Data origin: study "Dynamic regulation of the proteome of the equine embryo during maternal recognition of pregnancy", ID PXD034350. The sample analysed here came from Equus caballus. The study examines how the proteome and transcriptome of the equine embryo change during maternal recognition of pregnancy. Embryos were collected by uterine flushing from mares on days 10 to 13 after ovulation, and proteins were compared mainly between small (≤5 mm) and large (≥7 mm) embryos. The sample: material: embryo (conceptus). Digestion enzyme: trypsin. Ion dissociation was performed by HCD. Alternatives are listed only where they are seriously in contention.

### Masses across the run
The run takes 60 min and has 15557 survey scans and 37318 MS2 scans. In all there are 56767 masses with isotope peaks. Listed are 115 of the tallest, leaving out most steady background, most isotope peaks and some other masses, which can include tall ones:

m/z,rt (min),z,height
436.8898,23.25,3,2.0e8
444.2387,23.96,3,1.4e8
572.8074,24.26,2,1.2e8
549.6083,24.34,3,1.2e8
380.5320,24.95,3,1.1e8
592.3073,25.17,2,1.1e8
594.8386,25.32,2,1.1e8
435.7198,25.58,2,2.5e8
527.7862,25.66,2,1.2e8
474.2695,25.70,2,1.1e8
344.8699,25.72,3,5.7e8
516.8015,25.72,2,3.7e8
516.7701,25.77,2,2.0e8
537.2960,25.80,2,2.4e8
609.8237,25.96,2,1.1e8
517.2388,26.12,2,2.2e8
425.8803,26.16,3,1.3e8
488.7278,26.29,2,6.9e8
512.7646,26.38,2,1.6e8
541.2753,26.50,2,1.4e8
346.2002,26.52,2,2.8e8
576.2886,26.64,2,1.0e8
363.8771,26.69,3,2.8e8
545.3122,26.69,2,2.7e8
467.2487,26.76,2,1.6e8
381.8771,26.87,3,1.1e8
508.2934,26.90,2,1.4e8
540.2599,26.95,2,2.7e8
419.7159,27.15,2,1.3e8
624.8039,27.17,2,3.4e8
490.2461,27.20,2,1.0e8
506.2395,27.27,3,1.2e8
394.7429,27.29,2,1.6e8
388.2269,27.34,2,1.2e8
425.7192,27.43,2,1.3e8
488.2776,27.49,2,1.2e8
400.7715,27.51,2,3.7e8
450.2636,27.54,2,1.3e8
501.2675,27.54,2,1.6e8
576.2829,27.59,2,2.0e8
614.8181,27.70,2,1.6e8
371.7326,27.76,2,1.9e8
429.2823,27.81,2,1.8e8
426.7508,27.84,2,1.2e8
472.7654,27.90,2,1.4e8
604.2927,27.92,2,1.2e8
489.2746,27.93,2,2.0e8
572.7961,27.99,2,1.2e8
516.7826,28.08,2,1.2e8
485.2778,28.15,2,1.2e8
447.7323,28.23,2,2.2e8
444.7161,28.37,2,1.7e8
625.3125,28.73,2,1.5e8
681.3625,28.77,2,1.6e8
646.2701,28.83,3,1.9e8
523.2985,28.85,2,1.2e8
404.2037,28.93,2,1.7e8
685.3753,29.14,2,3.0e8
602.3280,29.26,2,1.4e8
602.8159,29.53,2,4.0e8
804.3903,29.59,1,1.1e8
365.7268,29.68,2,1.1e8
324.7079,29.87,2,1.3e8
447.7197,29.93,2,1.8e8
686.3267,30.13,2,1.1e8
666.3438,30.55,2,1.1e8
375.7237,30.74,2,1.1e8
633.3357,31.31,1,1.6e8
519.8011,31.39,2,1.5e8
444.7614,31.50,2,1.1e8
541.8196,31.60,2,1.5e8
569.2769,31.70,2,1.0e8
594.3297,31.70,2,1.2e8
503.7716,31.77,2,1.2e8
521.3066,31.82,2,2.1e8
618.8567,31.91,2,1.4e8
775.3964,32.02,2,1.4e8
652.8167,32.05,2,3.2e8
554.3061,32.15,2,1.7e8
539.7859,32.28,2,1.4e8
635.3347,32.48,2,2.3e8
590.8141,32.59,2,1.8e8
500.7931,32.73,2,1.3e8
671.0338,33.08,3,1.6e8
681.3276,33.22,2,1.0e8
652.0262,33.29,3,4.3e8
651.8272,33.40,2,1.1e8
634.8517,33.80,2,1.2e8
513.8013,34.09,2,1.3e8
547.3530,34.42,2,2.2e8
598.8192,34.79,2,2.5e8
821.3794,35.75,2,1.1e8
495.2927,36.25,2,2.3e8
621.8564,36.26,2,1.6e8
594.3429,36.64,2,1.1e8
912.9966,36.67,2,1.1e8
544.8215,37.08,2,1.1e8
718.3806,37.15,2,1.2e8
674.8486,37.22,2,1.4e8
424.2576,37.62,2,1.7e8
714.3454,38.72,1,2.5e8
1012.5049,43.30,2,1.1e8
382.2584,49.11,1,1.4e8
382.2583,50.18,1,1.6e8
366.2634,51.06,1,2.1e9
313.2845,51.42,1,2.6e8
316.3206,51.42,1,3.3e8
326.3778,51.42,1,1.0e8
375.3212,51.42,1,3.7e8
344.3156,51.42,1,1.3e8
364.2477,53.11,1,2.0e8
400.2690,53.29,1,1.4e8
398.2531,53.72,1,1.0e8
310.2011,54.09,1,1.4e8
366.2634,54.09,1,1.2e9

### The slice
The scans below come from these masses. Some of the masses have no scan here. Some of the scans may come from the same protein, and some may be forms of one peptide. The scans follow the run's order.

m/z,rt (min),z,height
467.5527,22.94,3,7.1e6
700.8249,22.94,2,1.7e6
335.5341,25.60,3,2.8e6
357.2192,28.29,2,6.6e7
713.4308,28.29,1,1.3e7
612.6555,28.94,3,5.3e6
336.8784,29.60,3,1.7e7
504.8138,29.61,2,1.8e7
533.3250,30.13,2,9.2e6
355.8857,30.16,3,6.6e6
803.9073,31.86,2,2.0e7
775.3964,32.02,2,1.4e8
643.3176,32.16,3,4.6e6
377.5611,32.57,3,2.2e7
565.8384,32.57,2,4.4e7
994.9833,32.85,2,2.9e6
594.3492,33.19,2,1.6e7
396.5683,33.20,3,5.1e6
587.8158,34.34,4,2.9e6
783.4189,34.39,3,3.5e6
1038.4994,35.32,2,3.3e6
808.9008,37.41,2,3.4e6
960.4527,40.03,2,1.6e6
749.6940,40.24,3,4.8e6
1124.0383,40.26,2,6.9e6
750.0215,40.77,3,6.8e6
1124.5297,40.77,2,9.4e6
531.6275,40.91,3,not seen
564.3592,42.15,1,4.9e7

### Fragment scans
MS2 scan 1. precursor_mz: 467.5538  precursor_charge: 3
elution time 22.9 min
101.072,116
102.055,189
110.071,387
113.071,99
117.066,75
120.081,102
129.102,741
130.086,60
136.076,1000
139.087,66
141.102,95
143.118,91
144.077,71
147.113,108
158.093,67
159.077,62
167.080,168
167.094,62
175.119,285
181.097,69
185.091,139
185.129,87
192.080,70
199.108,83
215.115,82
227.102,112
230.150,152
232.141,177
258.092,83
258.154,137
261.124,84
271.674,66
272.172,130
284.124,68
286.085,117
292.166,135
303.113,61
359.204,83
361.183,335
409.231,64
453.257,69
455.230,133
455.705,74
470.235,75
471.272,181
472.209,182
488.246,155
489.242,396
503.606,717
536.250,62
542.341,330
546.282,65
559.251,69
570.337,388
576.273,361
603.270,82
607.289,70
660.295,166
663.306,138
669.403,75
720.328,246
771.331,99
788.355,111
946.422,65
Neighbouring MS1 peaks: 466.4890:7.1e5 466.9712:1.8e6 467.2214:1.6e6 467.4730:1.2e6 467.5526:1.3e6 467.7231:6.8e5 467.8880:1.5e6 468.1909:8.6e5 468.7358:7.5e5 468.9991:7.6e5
Fragment matches: 175.119: y1 +R, 361.183: y2 +E(cam), 181.097: y2²⁺, 489.242: y3 +Q, 576.273: y4 +S, 663.306: y5 +S, 720.328: y6 +G, 946.422: y8 +PE, 292.166: b2 +YK, 455.230: b3 +Y, 158.093: y1-NH3, 559.251: y4-NH3, 284.124: PEG internal, 101.072: Imm-Q, 102.055: Imm-E, 136.076: Imm-Y
Peptide call: YKYPEGSSQE(cam)R
ID confidence: 70%

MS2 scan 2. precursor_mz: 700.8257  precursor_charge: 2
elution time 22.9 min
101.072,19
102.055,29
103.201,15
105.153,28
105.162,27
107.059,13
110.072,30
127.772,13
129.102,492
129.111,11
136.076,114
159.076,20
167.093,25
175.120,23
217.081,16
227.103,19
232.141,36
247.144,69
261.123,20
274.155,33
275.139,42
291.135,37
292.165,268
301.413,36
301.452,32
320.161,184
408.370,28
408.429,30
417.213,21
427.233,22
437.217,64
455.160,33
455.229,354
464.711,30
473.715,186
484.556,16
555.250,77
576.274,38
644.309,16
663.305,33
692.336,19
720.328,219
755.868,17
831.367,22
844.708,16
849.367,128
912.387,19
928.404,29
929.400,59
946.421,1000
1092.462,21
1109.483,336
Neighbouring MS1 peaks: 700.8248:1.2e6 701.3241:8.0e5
Fragment matches: 175.120: y1 +R, 576.274: y4 +SQE(cam), 663.305: y5 +S, 720.328: y6 +G, 849.367: y7 +E, 946.421: y8 +P, 473.715: y8²⁺, 1109.483: y9 +Y, 555.250: y9²⁺, 292.165: b2 +YK, 455.229: b3 +Y, 831.367: y7-H2O, 928.404: y8-H2O, 929.400: y8-NH3, 464.711: y8-H2O²⁺, 1092.462: y9-NH3, 274.155: b2-H2O, 275.139: b2-NH3, 437.217: b3-H2O, 427.233: a3, 227.103: PE internal, 261.123: YP internal, 101.072: Imm-Q, 102.055: Imm-E, 136.076: Imm-Y
Peptide call: YKYPEGSSQE(cam)R
ID confidence: 70%

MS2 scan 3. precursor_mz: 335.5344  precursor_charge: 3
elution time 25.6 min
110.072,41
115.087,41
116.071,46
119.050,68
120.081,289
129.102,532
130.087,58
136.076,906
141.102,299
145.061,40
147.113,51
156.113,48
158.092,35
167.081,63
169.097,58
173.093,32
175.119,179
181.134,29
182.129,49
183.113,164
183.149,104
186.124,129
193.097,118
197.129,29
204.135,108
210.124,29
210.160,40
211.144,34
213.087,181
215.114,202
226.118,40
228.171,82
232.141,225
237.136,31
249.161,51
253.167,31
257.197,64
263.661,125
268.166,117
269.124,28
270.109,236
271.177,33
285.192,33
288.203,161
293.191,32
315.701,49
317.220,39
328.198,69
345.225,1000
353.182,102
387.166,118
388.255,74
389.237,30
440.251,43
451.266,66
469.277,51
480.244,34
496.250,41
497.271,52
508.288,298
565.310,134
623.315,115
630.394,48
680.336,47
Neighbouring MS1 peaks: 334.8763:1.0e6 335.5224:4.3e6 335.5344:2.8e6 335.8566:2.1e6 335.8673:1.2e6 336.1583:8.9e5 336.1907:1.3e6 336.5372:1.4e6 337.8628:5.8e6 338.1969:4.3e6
Fragment matches: 147.113: y1 +K, 204.135: y2 +G, 317.220: y3 +L, 388.255: y4 +A, 630.394: y6 +GK(cam), 315.701: y6²⁺, 389.237: y7²⁺ +F, 129.102: y1-H2O, 130.087: y1-NH3, 186.124: y2-H2O, 210.124: b2-H2O, 120.081: Imm-F
Peptide call: QVFGK(cam)ALGK
ID confidence: 40%

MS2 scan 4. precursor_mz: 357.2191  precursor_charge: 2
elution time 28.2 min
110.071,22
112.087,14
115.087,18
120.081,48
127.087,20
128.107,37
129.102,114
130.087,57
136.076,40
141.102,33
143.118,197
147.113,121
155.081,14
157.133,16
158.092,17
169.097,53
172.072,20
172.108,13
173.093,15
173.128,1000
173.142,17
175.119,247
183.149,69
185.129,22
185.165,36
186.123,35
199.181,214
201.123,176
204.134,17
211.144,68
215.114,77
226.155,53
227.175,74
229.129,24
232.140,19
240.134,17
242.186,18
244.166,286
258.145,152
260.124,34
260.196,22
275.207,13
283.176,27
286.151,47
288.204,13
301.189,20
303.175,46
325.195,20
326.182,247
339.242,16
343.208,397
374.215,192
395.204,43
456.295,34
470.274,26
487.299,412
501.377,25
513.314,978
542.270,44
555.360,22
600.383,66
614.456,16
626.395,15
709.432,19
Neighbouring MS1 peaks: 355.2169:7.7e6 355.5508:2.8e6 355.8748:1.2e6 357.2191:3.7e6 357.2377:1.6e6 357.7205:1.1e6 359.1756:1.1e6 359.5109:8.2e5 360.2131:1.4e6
Fragment matches: 175.119: y1 +R, 343.208: y3 +PA, 456.295: y4 +I, 513.314: y5 +G, 626.395: y6 +L, 201.123: b2 +SL, 258.145: b3 +G, 158.092: y1-NH3, 229.129: y2-NH3, 326.182: y3-NH3, 240.134: b3-H2O, 173.128: a2, 141.102: PA-CO internal, 169.097: PA internal, 183.149: IP-CO internal, 211.144: IP internal, 112.087: Imm-R-NH3
Peptide call: SLGIPAR
ID confidence: 95%

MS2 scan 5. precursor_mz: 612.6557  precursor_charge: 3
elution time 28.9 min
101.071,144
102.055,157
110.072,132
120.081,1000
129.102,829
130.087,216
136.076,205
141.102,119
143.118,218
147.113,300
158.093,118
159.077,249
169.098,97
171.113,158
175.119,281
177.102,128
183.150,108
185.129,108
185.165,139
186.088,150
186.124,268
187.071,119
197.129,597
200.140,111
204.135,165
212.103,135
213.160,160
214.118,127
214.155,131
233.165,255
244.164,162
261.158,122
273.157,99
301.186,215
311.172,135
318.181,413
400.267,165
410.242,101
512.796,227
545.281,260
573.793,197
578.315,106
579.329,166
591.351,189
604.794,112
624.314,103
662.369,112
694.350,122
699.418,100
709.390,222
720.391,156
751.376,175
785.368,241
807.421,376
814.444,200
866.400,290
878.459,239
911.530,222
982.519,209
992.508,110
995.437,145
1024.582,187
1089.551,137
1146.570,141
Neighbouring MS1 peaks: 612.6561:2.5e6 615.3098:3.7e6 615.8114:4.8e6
Fragment matches: 147.113: y1 +K, 591.351: y5, 720.391: y6 +E, 807.421: y7 +S, 878.459: y8 +A, 992.508: y9 +N, 1089.551: y10 +P, 545.281: y10²⁺, 1146.570: y11 +G, 573.793: y11²⁺, 624.314: y12²⁺ +T, 171.113: b2 +LG, 318.181: b3 +F, 129.102: y1-H2O, 130.087: y1-NH3, 694.350: y14-H2O²⁺, 751.376: y15-NH3²⁺, 143.118: a2, 102.055: Imm-E, 120.081: Imm-F
Peptide call: LGFIASTGPNASESAK(cam)TK
ID confidence: 60%
Close rivals: LGFIASTGPNASE(cam)SAKTK (10%)

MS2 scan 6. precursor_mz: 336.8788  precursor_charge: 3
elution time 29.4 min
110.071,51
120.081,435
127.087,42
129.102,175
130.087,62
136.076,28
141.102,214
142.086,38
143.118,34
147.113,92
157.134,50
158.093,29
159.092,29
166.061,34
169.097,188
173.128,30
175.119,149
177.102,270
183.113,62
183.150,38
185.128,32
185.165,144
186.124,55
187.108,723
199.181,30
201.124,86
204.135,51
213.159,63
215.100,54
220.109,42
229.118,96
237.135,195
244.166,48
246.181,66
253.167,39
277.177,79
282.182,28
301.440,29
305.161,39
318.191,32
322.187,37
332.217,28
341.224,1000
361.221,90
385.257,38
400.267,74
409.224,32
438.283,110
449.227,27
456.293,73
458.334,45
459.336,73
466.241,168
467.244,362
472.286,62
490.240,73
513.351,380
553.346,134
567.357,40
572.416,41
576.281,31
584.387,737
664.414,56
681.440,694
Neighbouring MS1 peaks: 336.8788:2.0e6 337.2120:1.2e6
Fragment matches: 147.113: y1 +K, 244.166: y2 +P, 400.267: y3 +R, 513.351: y4 +L, 584.387: y5 +A, 681.440: y6 +P, 341.224: y6²⁺, 229.118: b2 +ID, 129.102: y1-H2O, 130.087: y1-NH3, 567.357: y5-NH3, 664.414: y6-NH3, 201.124: a2, 141.102: PA-CO internal, 157.134: AL-CO internal, 169.097: PA internal, 185.128: AL internal, 282.182: PAL internal, 438.283: PALR internal
Peptide call: IDVPALRPK
ID confidence: 99%

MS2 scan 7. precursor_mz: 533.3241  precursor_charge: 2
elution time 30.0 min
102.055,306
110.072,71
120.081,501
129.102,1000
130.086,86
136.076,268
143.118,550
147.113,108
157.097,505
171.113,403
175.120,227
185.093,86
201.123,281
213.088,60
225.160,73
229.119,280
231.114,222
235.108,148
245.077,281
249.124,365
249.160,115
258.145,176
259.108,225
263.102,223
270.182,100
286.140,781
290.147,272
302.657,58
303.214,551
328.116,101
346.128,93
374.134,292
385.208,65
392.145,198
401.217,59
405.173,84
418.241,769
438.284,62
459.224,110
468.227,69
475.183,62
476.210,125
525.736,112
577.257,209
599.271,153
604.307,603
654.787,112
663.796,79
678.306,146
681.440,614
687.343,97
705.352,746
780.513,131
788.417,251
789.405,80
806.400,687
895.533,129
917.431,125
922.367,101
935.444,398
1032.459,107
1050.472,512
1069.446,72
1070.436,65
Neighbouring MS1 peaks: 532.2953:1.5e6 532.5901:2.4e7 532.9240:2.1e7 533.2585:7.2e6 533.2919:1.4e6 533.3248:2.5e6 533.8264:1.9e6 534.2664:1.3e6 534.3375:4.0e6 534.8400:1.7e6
Compared with scan 6, this peptide measures about 57.02 Da heavier. The peaks in common include that scan's y1 and y6. Moved by the same mass: that scan's b2 to 286.140.
Fragment matches: 147.113: y1 +K, 681.440: y6, 780.513: y7 +V, 895.533: y8 +D, 171.113: b1 +(cam)-I, 286.140: b2 +D, 385.208: b3 +V, 129.102: y1-H2O, 130.086: y1-NH3, 143.118: a1, 258.145: a2
Peptide call: (cam)-IDVPALRPK
ID confidence: 80%

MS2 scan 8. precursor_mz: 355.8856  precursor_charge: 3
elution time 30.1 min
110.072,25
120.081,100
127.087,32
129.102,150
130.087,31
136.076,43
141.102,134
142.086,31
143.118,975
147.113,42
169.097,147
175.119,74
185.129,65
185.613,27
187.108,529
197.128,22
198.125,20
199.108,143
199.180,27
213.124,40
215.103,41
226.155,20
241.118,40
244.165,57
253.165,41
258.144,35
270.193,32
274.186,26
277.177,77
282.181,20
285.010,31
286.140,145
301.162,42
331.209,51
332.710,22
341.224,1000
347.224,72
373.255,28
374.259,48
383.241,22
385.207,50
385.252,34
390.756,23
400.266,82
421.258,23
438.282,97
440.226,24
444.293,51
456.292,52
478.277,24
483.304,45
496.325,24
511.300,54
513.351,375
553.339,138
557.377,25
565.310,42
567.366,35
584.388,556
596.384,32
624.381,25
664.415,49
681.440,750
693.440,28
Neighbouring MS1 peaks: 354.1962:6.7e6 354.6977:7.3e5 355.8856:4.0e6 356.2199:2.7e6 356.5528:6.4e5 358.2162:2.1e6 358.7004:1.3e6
Compared with scan 6, the neutral mass is about 57.02 Da heavier. The peaks in common include scan 6's y1, y2, y3, y4, y5, y6 and y6²⁺. Moved by the same mass: scan 6's b2 to 286.140.
Fragment matches: 147.113: y1 +K, 244.165: y2 +P, 400.266: y3 +R, 513.351: y4 +L, 584.388: y5 +A, 681.440: y6 +P, 341.224: y6²⁺, 390.756: y7²⁺ +V, 286.140: b2 +(cam)-ID, 385.207: b3 +V, 129.102: y1-H2O, 130.087: y1-NH3, 226.155: y2-H2O, 383.241: y3-NH3, 496.325: y4-NH3, 567.366: y5-NH3, 664.415: y6-NH3, 332.710: y6-NH3²⁺, 143.118: a1, 258.144: a2, 141.102: PA-CO internal, 169.097: PA internal, 185.129: AL internal, 187.108: DV-CO internal, 197.128: VP internal, 215.103: DV internal, 270.193: LR internal, 282.181: PAL internal, 438.282: PALR internal
Peptide call: (cam)-IDVPALRPK
ID confidence: 55%
Close rivals: ID(cam)VPALRPK (20%)

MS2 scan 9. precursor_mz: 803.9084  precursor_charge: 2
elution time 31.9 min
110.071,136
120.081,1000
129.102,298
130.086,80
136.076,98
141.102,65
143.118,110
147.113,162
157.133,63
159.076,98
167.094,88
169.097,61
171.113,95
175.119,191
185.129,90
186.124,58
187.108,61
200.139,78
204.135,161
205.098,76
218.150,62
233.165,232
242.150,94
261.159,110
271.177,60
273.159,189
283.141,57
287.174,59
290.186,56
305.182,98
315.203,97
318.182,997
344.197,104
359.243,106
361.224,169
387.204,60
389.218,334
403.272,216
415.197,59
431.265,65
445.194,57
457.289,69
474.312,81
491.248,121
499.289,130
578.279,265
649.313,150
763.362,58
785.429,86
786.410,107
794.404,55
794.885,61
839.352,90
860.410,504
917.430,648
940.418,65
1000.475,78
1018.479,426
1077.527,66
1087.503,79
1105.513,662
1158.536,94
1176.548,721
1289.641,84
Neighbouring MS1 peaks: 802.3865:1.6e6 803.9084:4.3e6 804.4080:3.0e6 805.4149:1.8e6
Fragment matches: 147.113: y1 +K, 218.150: y2 +A, 305.182: y3 +S, 491.248: y4 +E(cam), 578.279: y5 +S, 649.313: y6 +A, 763.362: y7 +N, 860.410: y8 +P, 917.430: y9 +G, 1018.479: y10 +T, 1105.513: y11 +S, 1176.548: y12 +A, 1289.641: y13 +I, 171.113: b2 +LG, 318.182: b3 +F, 431.265: b4 +I, 129.102: y1-H2O, 130.086: y1-NH3, 200.139: y2-H2O, 287.174: y3-H2O, 1000.475: y10-H2O, 1087.503: y11-H2O, 1158.536: y12-H2O, 143.118: a2, 290.186: a3, 403.272: a4, 157.133: IA-CO internal, 159.076: AS internal, 185.129: IA internal, 205.098: GF internal, 233.165: FI-CO internal, 261.159: FI internal, 283.141: PNA internal, 389.218: GFIA internal, 120.081: Imm-F
Peptide call: LGFIASTGPNASE(cam)SAK
ID confidence: 90%

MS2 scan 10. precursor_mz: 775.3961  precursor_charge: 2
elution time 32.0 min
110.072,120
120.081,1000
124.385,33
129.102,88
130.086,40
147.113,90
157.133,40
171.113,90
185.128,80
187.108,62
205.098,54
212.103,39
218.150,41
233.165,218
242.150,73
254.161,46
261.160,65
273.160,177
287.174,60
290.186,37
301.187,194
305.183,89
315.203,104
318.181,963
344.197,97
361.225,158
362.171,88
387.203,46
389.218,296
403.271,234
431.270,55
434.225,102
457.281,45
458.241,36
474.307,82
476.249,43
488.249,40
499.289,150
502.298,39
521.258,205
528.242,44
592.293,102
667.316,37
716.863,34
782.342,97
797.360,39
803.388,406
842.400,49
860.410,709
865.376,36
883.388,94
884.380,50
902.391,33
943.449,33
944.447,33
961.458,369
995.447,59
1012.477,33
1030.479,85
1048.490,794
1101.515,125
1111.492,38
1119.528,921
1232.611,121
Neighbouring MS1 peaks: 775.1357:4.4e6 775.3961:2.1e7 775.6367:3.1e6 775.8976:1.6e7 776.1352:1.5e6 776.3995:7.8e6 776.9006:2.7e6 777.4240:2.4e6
Compared with scan 9, this peptide measures about 57.02 Da lighter. Shared peaks include that scan's b2, b3, b4, y1, y2 and y3. Shifted by that mass: scan 9's y4 to 434.225, y5 to 521.258, y6 to 592.293, y8 to 803.388, y9 to 860.410.
Fragment matches: 147.113: y1 +K, 218.150: y2 +A, 305.183: y3 +S, 434.225: y4 +E, 521.258: y5 +S, 592.293: y6 +A, 803.388: y8 +PN, 860.410: y9 +G, 961.458: y10 +T, 1048.490: y11 +S, 1119.528: y12 +A, 1232.611: y13 +I, 171.113: b2 +LG, 318.181: b3 +F, 431.270: b4 +I, 502.298: b5 +A, 129.102: y1-H2O, 130.086: y1-NH3, 287.174: y3-H2O, 842.400: y9-H2O, 943.449: y10-H2O, 1030.479: y11-H2O, 1101.515: y12-H2O, 290.186: a3, 403.271: a4, 474.307: a5, 157.133: IA-CO internal, 185.128: IA internal, 205.098: GF internal, 212.103: PN internal, 233.165: FI-CO internal, 261.160: FI internal, 389.218: GFIA internal, 120.081: Imm-F, 944.447: y10-H2O iso1
Peptide call: LGFIASTGPNASESAK
ID confidence: 99%
Looks chimeric with: RPSPNDDTLDEGVGLVHSSTAAEHIPSPAK, charge 4, m/z 775.14; its peaks: 254.161: b2, 315.203: y3, 499.289: y5, 667.316: b6, 782.342: b7, 883.388: b8

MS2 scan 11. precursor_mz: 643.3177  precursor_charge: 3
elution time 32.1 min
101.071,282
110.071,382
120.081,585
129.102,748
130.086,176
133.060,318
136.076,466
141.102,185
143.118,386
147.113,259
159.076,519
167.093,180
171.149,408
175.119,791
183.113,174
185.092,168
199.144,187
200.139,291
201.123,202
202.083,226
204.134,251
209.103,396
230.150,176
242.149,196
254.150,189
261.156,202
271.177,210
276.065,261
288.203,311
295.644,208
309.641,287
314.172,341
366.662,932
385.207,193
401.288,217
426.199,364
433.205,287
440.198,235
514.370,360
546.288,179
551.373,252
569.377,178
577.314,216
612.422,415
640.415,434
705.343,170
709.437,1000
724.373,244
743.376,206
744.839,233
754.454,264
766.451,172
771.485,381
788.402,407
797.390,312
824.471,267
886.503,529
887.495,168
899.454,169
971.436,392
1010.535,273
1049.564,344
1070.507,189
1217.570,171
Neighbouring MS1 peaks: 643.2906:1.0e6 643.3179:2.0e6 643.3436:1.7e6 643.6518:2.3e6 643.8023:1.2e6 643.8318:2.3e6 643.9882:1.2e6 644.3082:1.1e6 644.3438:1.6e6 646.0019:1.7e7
Fragment matches: 175.119: y1 +R, 288.203: y2 +L, 401.288: y3 +I, 514.370: y4 +L, 886.503: y7 +DQE, 1049.564: y8 +Y, 209.103: b2 +AH, 309.641: b5²⁺ +NTH(cam), 366.662: b6²⁺ +N, 440.198: b7²⁺ +F, 271.177: y2-NH3, 754.454: y6-NH3, 101.071: Imm-Q, 110.071: Imm-H, 120.081: Imm-F, 136.076: Imm-Y
Peptide call: AHNTH(cam)NFYDQELILR
ID confidence: 35%
Close rivals: (cam)-AHNTHNFYDQELILR (5%)

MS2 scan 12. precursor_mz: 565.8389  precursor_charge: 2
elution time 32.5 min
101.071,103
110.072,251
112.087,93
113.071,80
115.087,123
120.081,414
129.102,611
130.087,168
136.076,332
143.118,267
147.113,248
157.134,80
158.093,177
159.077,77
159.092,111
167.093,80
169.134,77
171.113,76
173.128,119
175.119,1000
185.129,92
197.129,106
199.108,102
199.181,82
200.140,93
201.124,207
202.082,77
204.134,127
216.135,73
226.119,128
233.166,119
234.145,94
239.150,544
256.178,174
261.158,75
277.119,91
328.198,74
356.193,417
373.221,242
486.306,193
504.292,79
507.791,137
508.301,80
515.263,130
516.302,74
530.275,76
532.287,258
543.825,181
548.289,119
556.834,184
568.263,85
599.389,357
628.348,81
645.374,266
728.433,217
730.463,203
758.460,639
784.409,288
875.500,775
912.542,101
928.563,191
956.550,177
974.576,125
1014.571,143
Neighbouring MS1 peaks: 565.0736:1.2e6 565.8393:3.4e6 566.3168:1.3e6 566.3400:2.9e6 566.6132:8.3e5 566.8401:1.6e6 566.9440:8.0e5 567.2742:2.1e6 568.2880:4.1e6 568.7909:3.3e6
Fragment matches: 175.119: y1 +R, 373.221: y3 +PT, 486.306: y4 +L, 599.389: y5 +I, 728.433: y6 +E, 875.500: y7 +F, 516.302: y8²⁺ +R, 256.178: b2 +VR, 532.287: b4 +FE, 645.374: b5 +I, 758.460: b6 +L, 956.550: b8 +PT, 158.093: y1-NH3, 356.193: y3-NH3, 1014.571: y8-NH3, 507.791: y8-NH3²⁺, 239.150: b2-NH3, 515.263: b4-NH3, 628.348: b5-NH3, 504.292: a4, 730.463: a6, 928.563: a8, 556.834: parent-H2O²⁺, 171.113: PT-CO internal, 199.108: PT internal, 277.119: FE internal, 112.087: Imm-R-NH3, 120.081: Imm-F
Peptide call: VRFEILPTR
ID confidence: 99%

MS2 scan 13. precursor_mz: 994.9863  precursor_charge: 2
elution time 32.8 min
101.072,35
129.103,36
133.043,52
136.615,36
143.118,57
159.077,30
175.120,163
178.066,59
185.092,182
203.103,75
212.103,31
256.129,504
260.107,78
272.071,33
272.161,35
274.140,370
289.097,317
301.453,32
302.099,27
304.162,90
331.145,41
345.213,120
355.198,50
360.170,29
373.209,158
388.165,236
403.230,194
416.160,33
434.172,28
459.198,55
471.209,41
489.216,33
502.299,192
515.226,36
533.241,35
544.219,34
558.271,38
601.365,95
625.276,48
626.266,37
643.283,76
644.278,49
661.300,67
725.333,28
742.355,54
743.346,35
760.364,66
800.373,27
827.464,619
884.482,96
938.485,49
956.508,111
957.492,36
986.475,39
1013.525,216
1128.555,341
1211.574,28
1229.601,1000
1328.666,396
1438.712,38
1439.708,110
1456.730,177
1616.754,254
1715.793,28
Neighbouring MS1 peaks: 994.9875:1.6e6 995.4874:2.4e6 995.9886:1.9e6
Fragment matches: 175.120: y1 +R, 304.162: y2 +E, 403.230: y3 +V, 502.299: y4 +V, 601.365: y5 +V, 827.464: y7 +PE, 956.508: y8 +E, 1128.555: y9 +D(cam), 1229.601: y10 +T, 1328.666: y11 +V, 1456.730: y12 +Q, 1616.754: y13 +C(cam), 203.103: b2 +TT, 274.140: b3 +A, 373.209: b4 +V, 533.241: b5 +C(cam), 661.300: b6 +Q, 760.364: b7 +V, 1438.712: y12-H2O, 1439.708: y12-NH3, 800.373: y13-NH3²⁺, 185.092: b2-H2O, 256.129: b3-H2O, 355.198: b4-H2O, 515.226: b5-H2O, 643.283: b6-H2O, 644.278: b6-NH3, 742.355: b7-H2O, 743.346: b7-NH3, 345.213: a4, 986.475: parent-NH3²⁺, 260.107: VC(cam) internal, 272.161: TAV internal, 289.097: C(cam)Q internal, 302.099: D(cam)E internal, 331.145: AVC(cam) internal, 388.165: VC(cam)Q internal, 489.216: C(cam)QVT internal, 101.072: Imm-Q, 133.043: Imm-C(cam)
Peptide call: TTAVC(cam)QVTD(cam)EPEVVVER
ID confidence: 55%
Close rivals: TTAVC(cam)QVTDE(cam)PEVVVER (20%)

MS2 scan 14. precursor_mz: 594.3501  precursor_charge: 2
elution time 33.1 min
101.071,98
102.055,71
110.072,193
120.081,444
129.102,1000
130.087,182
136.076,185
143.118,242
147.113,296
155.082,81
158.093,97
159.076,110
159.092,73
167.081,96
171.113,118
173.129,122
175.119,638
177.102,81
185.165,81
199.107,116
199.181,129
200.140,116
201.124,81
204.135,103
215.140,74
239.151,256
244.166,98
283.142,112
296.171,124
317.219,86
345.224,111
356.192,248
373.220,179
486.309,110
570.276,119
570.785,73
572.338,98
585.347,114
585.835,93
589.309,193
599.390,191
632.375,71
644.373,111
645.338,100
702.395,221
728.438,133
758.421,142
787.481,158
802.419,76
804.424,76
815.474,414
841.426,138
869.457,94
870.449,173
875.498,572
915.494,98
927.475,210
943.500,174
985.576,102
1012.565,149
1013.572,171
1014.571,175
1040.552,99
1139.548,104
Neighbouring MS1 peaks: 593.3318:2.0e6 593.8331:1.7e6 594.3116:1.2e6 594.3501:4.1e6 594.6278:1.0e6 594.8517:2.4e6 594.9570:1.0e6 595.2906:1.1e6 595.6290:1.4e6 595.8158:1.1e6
Compared with scan 12, this peptide measures about 57.02 Da heavier. The peaks in common include that scan's y1, y3, y4, y5, y6 and y7. Shifted by that mass: scan 12's b4 to 589.309, b5 to 702.395, b6 to 815.474, b8 to 1013.572.
Fragment matches: 175.119: y1 +R, 373.220: y3 +PT, 486.309: y4 +L, 599.390: y5 +I, 728.438: y6 +E, 875.498: y7 +F, 589.309: b4, 702.395: b5 +I, 815.474: b6 +L, 1013.572: b8 +PT, 158.093: y1-NH3, 356.192: y3-NH3, 1014.571: y8-NH3, 296.171: b2-NH3, 129.102: a1, 787.481: a6, 585.347: parent-H2O²⁺, 585.835: parent-NH3²⁺, 171.113: PT-CO internal, 199.107: PT internal, 102.055: Imm-E, 120.081: Imm-F
Peptide call: (cam)-VRFEILPTR
ID confidence: 70%

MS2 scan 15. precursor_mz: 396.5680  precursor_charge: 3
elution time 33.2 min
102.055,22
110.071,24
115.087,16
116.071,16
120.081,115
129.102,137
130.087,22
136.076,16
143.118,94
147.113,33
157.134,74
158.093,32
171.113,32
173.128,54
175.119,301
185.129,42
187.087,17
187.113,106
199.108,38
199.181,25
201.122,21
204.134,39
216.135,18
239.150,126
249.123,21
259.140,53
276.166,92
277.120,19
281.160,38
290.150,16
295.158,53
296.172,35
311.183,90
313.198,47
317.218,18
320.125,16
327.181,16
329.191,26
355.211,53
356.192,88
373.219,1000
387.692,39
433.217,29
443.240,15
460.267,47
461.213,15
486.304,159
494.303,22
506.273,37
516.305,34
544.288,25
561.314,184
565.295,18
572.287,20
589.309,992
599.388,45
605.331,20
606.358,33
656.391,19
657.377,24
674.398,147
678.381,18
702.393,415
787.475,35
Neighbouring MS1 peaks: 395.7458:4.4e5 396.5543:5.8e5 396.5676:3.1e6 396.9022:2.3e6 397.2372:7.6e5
Compared with scan 12, the neutral mass is about 57.02 Da heavier. Recurring here: scan 12's y1, y3, y4, y5 and y8²⁺. Moved by the same mass: that scan's b2 to 313.198, b4 to 589.309, b5 to 702.393.
Fragment matches: 175.119: y1 +R, 276.166: y2 +T, 373.219: y3 +P, 187.113: y3²⁺, 486.304: y4 +L, 599.388: y5 +I, 516.305: y8²⁺ +RFE, 313.198: b2 +(cam)-VR, 460.267: b3 +F, 589.309: b4 +E, 295.158: b4²⁺, 702.393: b5 +I, 158.093: y1-NH3, 259.140: y2-NH3, 355.211: y3-H2O, 356.192: y3-NH3, 296.172: b2-NH3, 443.240: b3-NH3, 572.287: b4-NH3, 129.102: a1, 561.314: a4, 674.398: a5, 171.113: PT-CO internal, 199.108: PT internal, 249.123: FE-CO internal, 277.120: FE internal, 433.217: RFE internal, 102.055: Imm-E, 120.081: Imm-F
Peptide call: (cam)-VRFEILPTR
ID confidence: 90%

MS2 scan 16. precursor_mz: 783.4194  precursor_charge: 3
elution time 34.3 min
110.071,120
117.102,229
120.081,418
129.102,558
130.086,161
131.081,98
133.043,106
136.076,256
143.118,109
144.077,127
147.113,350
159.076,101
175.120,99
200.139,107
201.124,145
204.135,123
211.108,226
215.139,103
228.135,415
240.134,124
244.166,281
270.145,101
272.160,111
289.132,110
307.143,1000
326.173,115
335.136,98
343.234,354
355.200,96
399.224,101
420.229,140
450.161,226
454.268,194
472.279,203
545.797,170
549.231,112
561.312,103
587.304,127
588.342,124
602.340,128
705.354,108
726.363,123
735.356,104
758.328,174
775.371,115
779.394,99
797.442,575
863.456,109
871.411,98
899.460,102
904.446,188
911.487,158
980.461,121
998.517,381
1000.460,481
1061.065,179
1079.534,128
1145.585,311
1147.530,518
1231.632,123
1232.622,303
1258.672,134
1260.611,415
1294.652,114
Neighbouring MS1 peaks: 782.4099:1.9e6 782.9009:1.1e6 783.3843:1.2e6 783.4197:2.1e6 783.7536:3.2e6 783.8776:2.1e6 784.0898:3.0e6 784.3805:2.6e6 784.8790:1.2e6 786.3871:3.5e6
Fragment matches: 147.113: y1 +K, 343.234: y3 +PV, 472.279: y4 +E, 587.304: y5 +D, 797.442: y7 +PL, 399.224: y7²⁺, 911.487: y8 +N, 998.517: y9 +S, 1145.585: y10 +F, 1258.672: y11 +L, 1061.065: y18²⁺, 228.135: b2 +VQ, 545.797: b9²⁺, 602.340: b10²⁺ +L, 129.102: y1-H2O, 130.086: y1-NH3, 454.268: y4-H2O, 211.108: b2-NH3, 240.134: b4-NH3²⁺, 200.139: a2, 326.173: PLD internal, 561.312: PVHVQ internal, 110.071: Imm-H, 120.081: Imm-F
Peptide call: VQK(carb)PVHVQMLFSNPLDEPVK
ID confidence: 65%

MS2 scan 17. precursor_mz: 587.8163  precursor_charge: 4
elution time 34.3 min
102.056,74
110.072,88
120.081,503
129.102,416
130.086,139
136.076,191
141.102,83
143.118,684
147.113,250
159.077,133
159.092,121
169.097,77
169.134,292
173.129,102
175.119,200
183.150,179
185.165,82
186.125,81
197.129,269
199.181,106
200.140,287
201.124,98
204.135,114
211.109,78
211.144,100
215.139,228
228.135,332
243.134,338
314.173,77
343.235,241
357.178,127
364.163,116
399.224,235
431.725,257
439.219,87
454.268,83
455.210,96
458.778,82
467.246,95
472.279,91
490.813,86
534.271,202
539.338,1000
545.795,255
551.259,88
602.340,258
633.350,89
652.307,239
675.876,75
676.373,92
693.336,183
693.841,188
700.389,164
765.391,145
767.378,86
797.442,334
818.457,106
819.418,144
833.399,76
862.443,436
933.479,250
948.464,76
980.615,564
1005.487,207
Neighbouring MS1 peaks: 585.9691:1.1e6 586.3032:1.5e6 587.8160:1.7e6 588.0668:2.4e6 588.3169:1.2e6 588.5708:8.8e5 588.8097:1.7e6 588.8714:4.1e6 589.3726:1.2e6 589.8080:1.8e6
Fragment matches: no assignments
Peptide call: no reliable match

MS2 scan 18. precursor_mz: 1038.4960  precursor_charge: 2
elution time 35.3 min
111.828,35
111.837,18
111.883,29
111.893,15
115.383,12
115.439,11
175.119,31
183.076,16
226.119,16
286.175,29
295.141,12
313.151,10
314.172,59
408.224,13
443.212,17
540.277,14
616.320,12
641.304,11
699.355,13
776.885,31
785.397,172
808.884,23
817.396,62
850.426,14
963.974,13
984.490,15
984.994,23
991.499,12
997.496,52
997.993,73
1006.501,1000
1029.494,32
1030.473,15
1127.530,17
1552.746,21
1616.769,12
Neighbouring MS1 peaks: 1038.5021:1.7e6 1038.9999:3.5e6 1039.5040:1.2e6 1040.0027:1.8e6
Fragment matches: 175.119: y1 +R, 817.396: y13²⁺, 314.172: b3 +(ac)-SAL, 443.212: b4 +E, 540.277: b5 +P, 616.320: y5-NH3, 1616.769: y13-NH3, 785.397: y13-CH4SO²⁺, 808.884: y13-NH3²⁺, 183.076: b2-H2O, 850.426: b8-H2O, 286.175: a3, 1006.501: parent-CH4SO²⁺, 1029.494: parent-H2O²⁺
Peptide call: (ac)-SALEPQSINWQM(ox)TSNRR
ID confidence: 90%

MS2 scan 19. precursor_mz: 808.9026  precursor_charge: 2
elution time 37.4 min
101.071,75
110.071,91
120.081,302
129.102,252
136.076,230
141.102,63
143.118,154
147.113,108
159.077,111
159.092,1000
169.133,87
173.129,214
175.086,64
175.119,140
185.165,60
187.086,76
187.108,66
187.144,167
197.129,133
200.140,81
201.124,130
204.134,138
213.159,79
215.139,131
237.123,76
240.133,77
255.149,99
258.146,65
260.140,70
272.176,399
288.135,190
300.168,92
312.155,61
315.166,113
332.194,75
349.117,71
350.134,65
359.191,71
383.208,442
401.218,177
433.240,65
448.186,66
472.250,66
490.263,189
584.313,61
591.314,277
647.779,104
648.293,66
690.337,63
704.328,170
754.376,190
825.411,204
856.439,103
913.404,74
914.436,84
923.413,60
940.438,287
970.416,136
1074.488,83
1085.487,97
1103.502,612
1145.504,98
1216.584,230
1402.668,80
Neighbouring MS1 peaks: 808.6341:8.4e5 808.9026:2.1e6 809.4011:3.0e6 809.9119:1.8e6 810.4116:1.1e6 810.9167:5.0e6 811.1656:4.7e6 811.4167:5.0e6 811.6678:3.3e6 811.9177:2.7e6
Fragment matches: no assignments
Peptide call: no reliable match

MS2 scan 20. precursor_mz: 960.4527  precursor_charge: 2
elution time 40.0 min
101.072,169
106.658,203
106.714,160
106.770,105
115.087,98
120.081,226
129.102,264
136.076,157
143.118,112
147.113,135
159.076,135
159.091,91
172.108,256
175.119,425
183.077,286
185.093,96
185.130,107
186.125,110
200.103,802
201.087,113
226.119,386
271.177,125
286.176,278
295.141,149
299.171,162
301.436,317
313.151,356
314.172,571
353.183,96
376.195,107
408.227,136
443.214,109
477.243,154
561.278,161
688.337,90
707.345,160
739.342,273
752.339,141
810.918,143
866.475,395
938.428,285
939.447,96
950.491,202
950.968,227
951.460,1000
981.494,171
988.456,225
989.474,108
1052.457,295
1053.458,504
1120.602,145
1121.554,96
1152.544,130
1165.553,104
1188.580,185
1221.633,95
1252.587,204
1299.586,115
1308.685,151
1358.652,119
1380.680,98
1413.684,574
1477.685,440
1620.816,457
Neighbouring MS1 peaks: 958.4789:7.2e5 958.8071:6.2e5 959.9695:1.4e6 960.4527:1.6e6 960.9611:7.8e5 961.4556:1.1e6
Against scan 18, the neutral mass is about 156.09 Da lighter. The peaks in common include that scan's b3, b4 and y1. Moved by the same mass, divided by the ion's charge: scan 18's y13²⁺ to 739.342 (y12²⁺ here).
Fragment matches: 175.119: y1 +R, 376.195: y3 +SN, 477.243: y4 +T, 752.339: y6 +QM(ox), 938.428: y7 +W, 1052.457: y8 +N, 1165.553: y9 +I, 1252.587: y10 +S, 1477.685: y12 +PQ, 739.342: y12²⁺, 201.087: b2 +(ac)-SA, 314.172: b3 +L, 443.214: b4 +E, 688.337: y6-CH4SO, 988.456: y8-CH4SO, 1188.580: y10-CH4SO, 1413.684: y12-CH4SO, 707.345: y12-CH4SO²⁺, 183.077: b2-H2O, 286.176: a3, 951.460: parent-H2O²⁺, 295.141: PQS-H2O internal, 313.151: PQS internal, 101.072: Imm-Q, 159.091: Imm-W
Peptide call: (ac)-SALEPQSINWQM(ox)TSNR
ID confidence: 99%

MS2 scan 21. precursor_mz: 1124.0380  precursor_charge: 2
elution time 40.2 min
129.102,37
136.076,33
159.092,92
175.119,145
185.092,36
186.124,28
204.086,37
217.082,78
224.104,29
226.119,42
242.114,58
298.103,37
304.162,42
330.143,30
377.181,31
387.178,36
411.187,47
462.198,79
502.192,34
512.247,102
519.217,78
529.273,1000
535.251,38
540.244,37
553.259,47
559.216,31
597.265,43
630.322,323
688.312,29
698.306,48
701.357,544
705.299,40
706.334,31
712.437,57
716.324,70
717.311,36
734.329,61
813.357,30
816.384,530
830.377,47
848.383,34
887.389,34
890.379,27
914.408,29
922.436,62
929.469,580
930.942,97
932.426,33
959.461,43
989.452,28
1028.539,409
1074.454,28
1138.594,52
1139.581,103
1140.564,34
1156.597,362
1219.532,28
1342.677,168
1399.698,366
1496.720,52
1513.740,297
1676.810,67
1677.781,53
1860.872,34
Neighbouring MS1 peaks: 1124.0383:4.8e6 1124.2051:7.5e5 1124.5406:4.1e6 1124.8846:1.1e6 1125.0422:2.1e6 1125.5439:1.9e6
Fragment matches: 175.119: y1 +R, 304.162: y2 +E, 529.273: y4 +PQ, 630.322: y5 +T, 701.357: y6 +A, 816.384: y7 +D, 929.469: y8 +L, 1028.539: y9 +V, 1156.597: y10 +Q, 1342.677: y11 +W, 1399.698: y12 +G, 1513.740: y13 +N, 1676.810: y14 +Y, 930.942: y16²⁺ +PS, 959.461: y17²⁺ +G, 217.082: b2 +TD, 734.329: b7, 848.383: b8 +N, 1219.532: b11 +GWQ, 512.247: y4-NH3, 1138.594: y10-H2O, 1496.720: y13-NH3, 922.436: y16-NH3²⁺, 553.259: b6-H2O, 716.324: b7-H2O, 887.389: b9-H2O, 1074.454: b10-NH3, 185.092: PS internal, 224.104: GPS-H2O internal, 226.119: PQ internal, 242.114: GPS internal, 462.198: PSYN internal, 519.217: PSYNG internal, 705.299: PSYNGW internal, 136.076: Imm-Y, 159.092: Imm-W
Peptide call: TDLGPSYNGWQVLDATPQER
ID confidence: 99%

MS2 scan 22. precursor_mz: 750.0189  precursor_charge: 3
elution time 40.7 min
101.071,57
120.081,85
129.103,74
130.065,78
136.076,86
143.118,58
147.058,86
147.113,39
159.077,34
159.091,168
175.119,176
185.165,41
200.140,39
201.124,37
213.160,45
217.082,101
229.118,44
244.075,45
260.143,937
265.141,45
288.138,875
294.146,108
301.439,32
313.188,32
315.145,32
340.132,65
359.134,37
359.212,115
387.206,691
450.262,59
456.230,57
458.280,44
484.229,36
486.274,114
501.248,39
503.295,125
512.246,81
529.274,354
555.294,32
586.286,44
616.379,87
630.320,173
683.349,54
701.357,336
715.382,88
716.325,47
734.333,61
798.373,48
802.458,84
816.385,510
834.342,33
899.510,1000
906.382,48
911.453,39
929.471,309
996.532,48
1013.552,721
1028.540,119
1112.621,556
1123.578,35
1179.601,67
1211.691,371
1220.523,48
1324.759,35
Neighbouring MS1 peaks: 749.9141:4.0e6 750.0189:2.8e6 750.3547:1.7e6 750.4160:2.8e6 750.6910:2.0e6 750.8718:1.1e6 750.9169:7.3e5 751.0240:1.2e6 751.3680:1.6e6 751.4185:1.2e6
Compared with scan 21, this peptide measures about 0.97 Da heavier. Shared peaks include that scan's b7, y1, y4, y5, y6, y7, y8 and y9. Shifted by that mass: that scan's b11 to 1220.523.
Fragment matches: 175.119: y1 +R, 529.274: y4 +PQE, 265.141: y4²⁺, 630.320: y5 +T, 701.357: y6 +A, 816.385: y7 +D, 929.471: y8 +L, 1028.540: y9 +V, 217.082: b2 +TD, 734.333: b7, 906.382: b9 +N(deam)G, 1220.523: b11 +WQ, 512.246: y4-NH3, 683.349: y6-H2O, 798.373: y7-H2O, 911.453: y8-H2O, 456.230: y8-H2O²⁺, 716.325: b7-H2O, 359.134: N(deam)GW internal, 101.071: Imm-Q, 136.076: Imm-Y, 159.091: Imm-W
Peptide call: TDLGPSYN(deam)GWQVLDATPQER
ID confidence: 95%

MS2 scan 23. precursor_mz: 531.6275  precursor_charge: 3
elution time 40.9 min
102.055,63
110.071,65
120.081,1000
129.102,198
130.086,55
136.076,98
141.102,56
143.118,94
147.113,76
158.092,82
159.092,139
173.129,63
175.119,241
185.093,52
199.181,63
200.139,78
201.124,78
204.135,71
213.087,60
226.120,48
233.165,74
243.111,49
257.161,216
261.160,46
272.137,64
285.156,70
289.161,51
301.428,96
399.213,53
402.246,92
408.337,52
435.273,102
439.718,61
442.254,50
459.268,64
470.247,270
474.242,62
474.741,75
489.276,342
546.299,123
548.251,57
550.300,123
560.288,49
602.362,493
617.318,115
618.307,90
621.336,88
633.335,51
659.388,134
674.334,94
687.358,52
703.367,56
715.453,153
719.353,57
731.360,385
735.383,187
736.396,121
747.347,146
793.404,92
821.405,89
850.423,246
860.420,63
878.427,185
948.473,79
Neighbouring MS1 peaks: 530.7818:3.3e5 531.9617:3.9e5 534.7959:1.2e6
Fragment matches: 175.119: y1 +R, 289.161: y2 +N, 402.246: y3 +L, 489.276: y4 +S, 602.362: y5 +L, 715.453: y6 +L, 399.213: b3 +(cam)-RGQ, 470.247: b4 +A, 617.318: b5 +F, 731.360: b6 +N, 878.427: b7 +F, 439.718: b7²⁺, 158.092: y1-NH3, 272.137: y2-NH3, 860.420: b7-H2O, 442.254: a4, 703.367: a6, 173.129: LS-CO internal, 201.124: LS internal, 233.165: FL-CO internal, 261.160: FL internal, 120.081: Imm-F
Peptide call: (cam)-RGQAFNFLLSLNR
ID confidence: 65%

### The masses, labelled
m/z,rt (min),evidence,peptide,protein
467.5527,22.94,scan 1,YKYPEGSSQE(cam)R (uncertain),"TGM3, if the peptide is right"
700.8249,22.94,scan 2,YKYPEGSSQE(cam)R (uncertain),"TGM3, if the peptide is right"
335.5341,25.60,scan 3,QVFGK(cam)ALGK (only a guess),"TGM3, if the peptide is right"
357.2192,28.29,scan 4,SLGIPAR,TGM3
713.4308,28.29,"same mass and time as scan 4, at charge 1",SLGIPAR,TGM3
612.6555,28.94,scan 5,LGFIASTGPNASESAK(cam)TK (uncertain),"TGM3, if the peptide is right"
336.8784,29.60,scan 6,IDVPALRPK,TGM3
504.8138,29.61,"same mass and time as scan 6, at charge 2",IDVPALRPK,TGM3
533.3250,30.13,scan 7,(cam)-IDVPALRPK (uncertain),"TGM3, if the peptide is right"
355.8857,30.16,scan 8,(cam)-IDVPALRPK (uncertain),"TGM3, if the peptide is right"
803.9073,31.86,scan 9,LGFIASTGPNASE(cam)SAK,TGM3
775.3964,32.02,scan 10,LGFIASTGPNASESAK,TGM3
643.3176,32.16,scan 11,AHNTH(cam)NFYDQELILR (only a guess),"TGM3, if the peptide is right"
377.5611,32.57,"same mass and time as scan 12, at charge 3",VRFEILPTR,TGM3
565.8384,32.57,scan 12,VRFEILPTR,TGM3
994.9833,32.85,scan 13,TTAVC(cam)QVTD(cam)EPEVVVER (uncertain),"TGM3, if the peptide is right"
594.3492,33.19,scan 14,(cam)-VRFEILPTR (uncertain),"TGM3, if the peptide is right"
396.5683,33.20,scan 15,(cam)-VRFEILPTR,TGM3
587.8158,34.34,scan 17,unlabelled,-
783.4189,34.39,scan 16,VQK(carb)PVHVQMLFSNPLDEPVK (uncertain),"TGM3, if the peptide is right"
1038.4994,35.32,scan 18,(ac)-SALEPQSINWQM(ox)TSNRR,TGM3
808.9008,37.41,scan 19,unlabelled,-
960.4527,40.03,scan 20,(ac)-SALEPQSINWQM(ox)TSNR,TGM3
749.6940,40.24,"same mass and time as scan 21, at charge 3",TDLGPSYNGWQVLDATPQER,TGM3
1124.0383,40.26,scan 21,TDLGPSYNGWQVLDATPQER,TGM3
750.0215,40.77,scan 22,TDLGPSYN(deam)GWQVLDATPQER,TGM3
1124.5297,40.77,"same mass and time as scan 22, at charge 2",TDLGPSYN(deam)GWQVLDATPQER,TGM3
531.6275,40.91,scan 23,(cam)-RGQAFNFLLSLNR (uncertain),"TGM3, if the peptide is right"
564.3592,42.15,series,"probably a PEG-type polymer or detergent, in a series 44.026 Da apart in neutral mass",-

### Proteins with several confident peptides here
- Scans 4, 6, 9, 10, 12, 15, 18, 20, 21 and 22: 7 peptides of protein-glutamine gamma-glutamyltransferase (TGM3, F6YMM5). These scans cover residues 2-18, 54-69, 287-293, 342-361, 645-653 and 658-666 of its 694 residues. Scans 1, 2, 3, 5, 7, 8, 11, 13, 14, 16 and 23 may belong here too.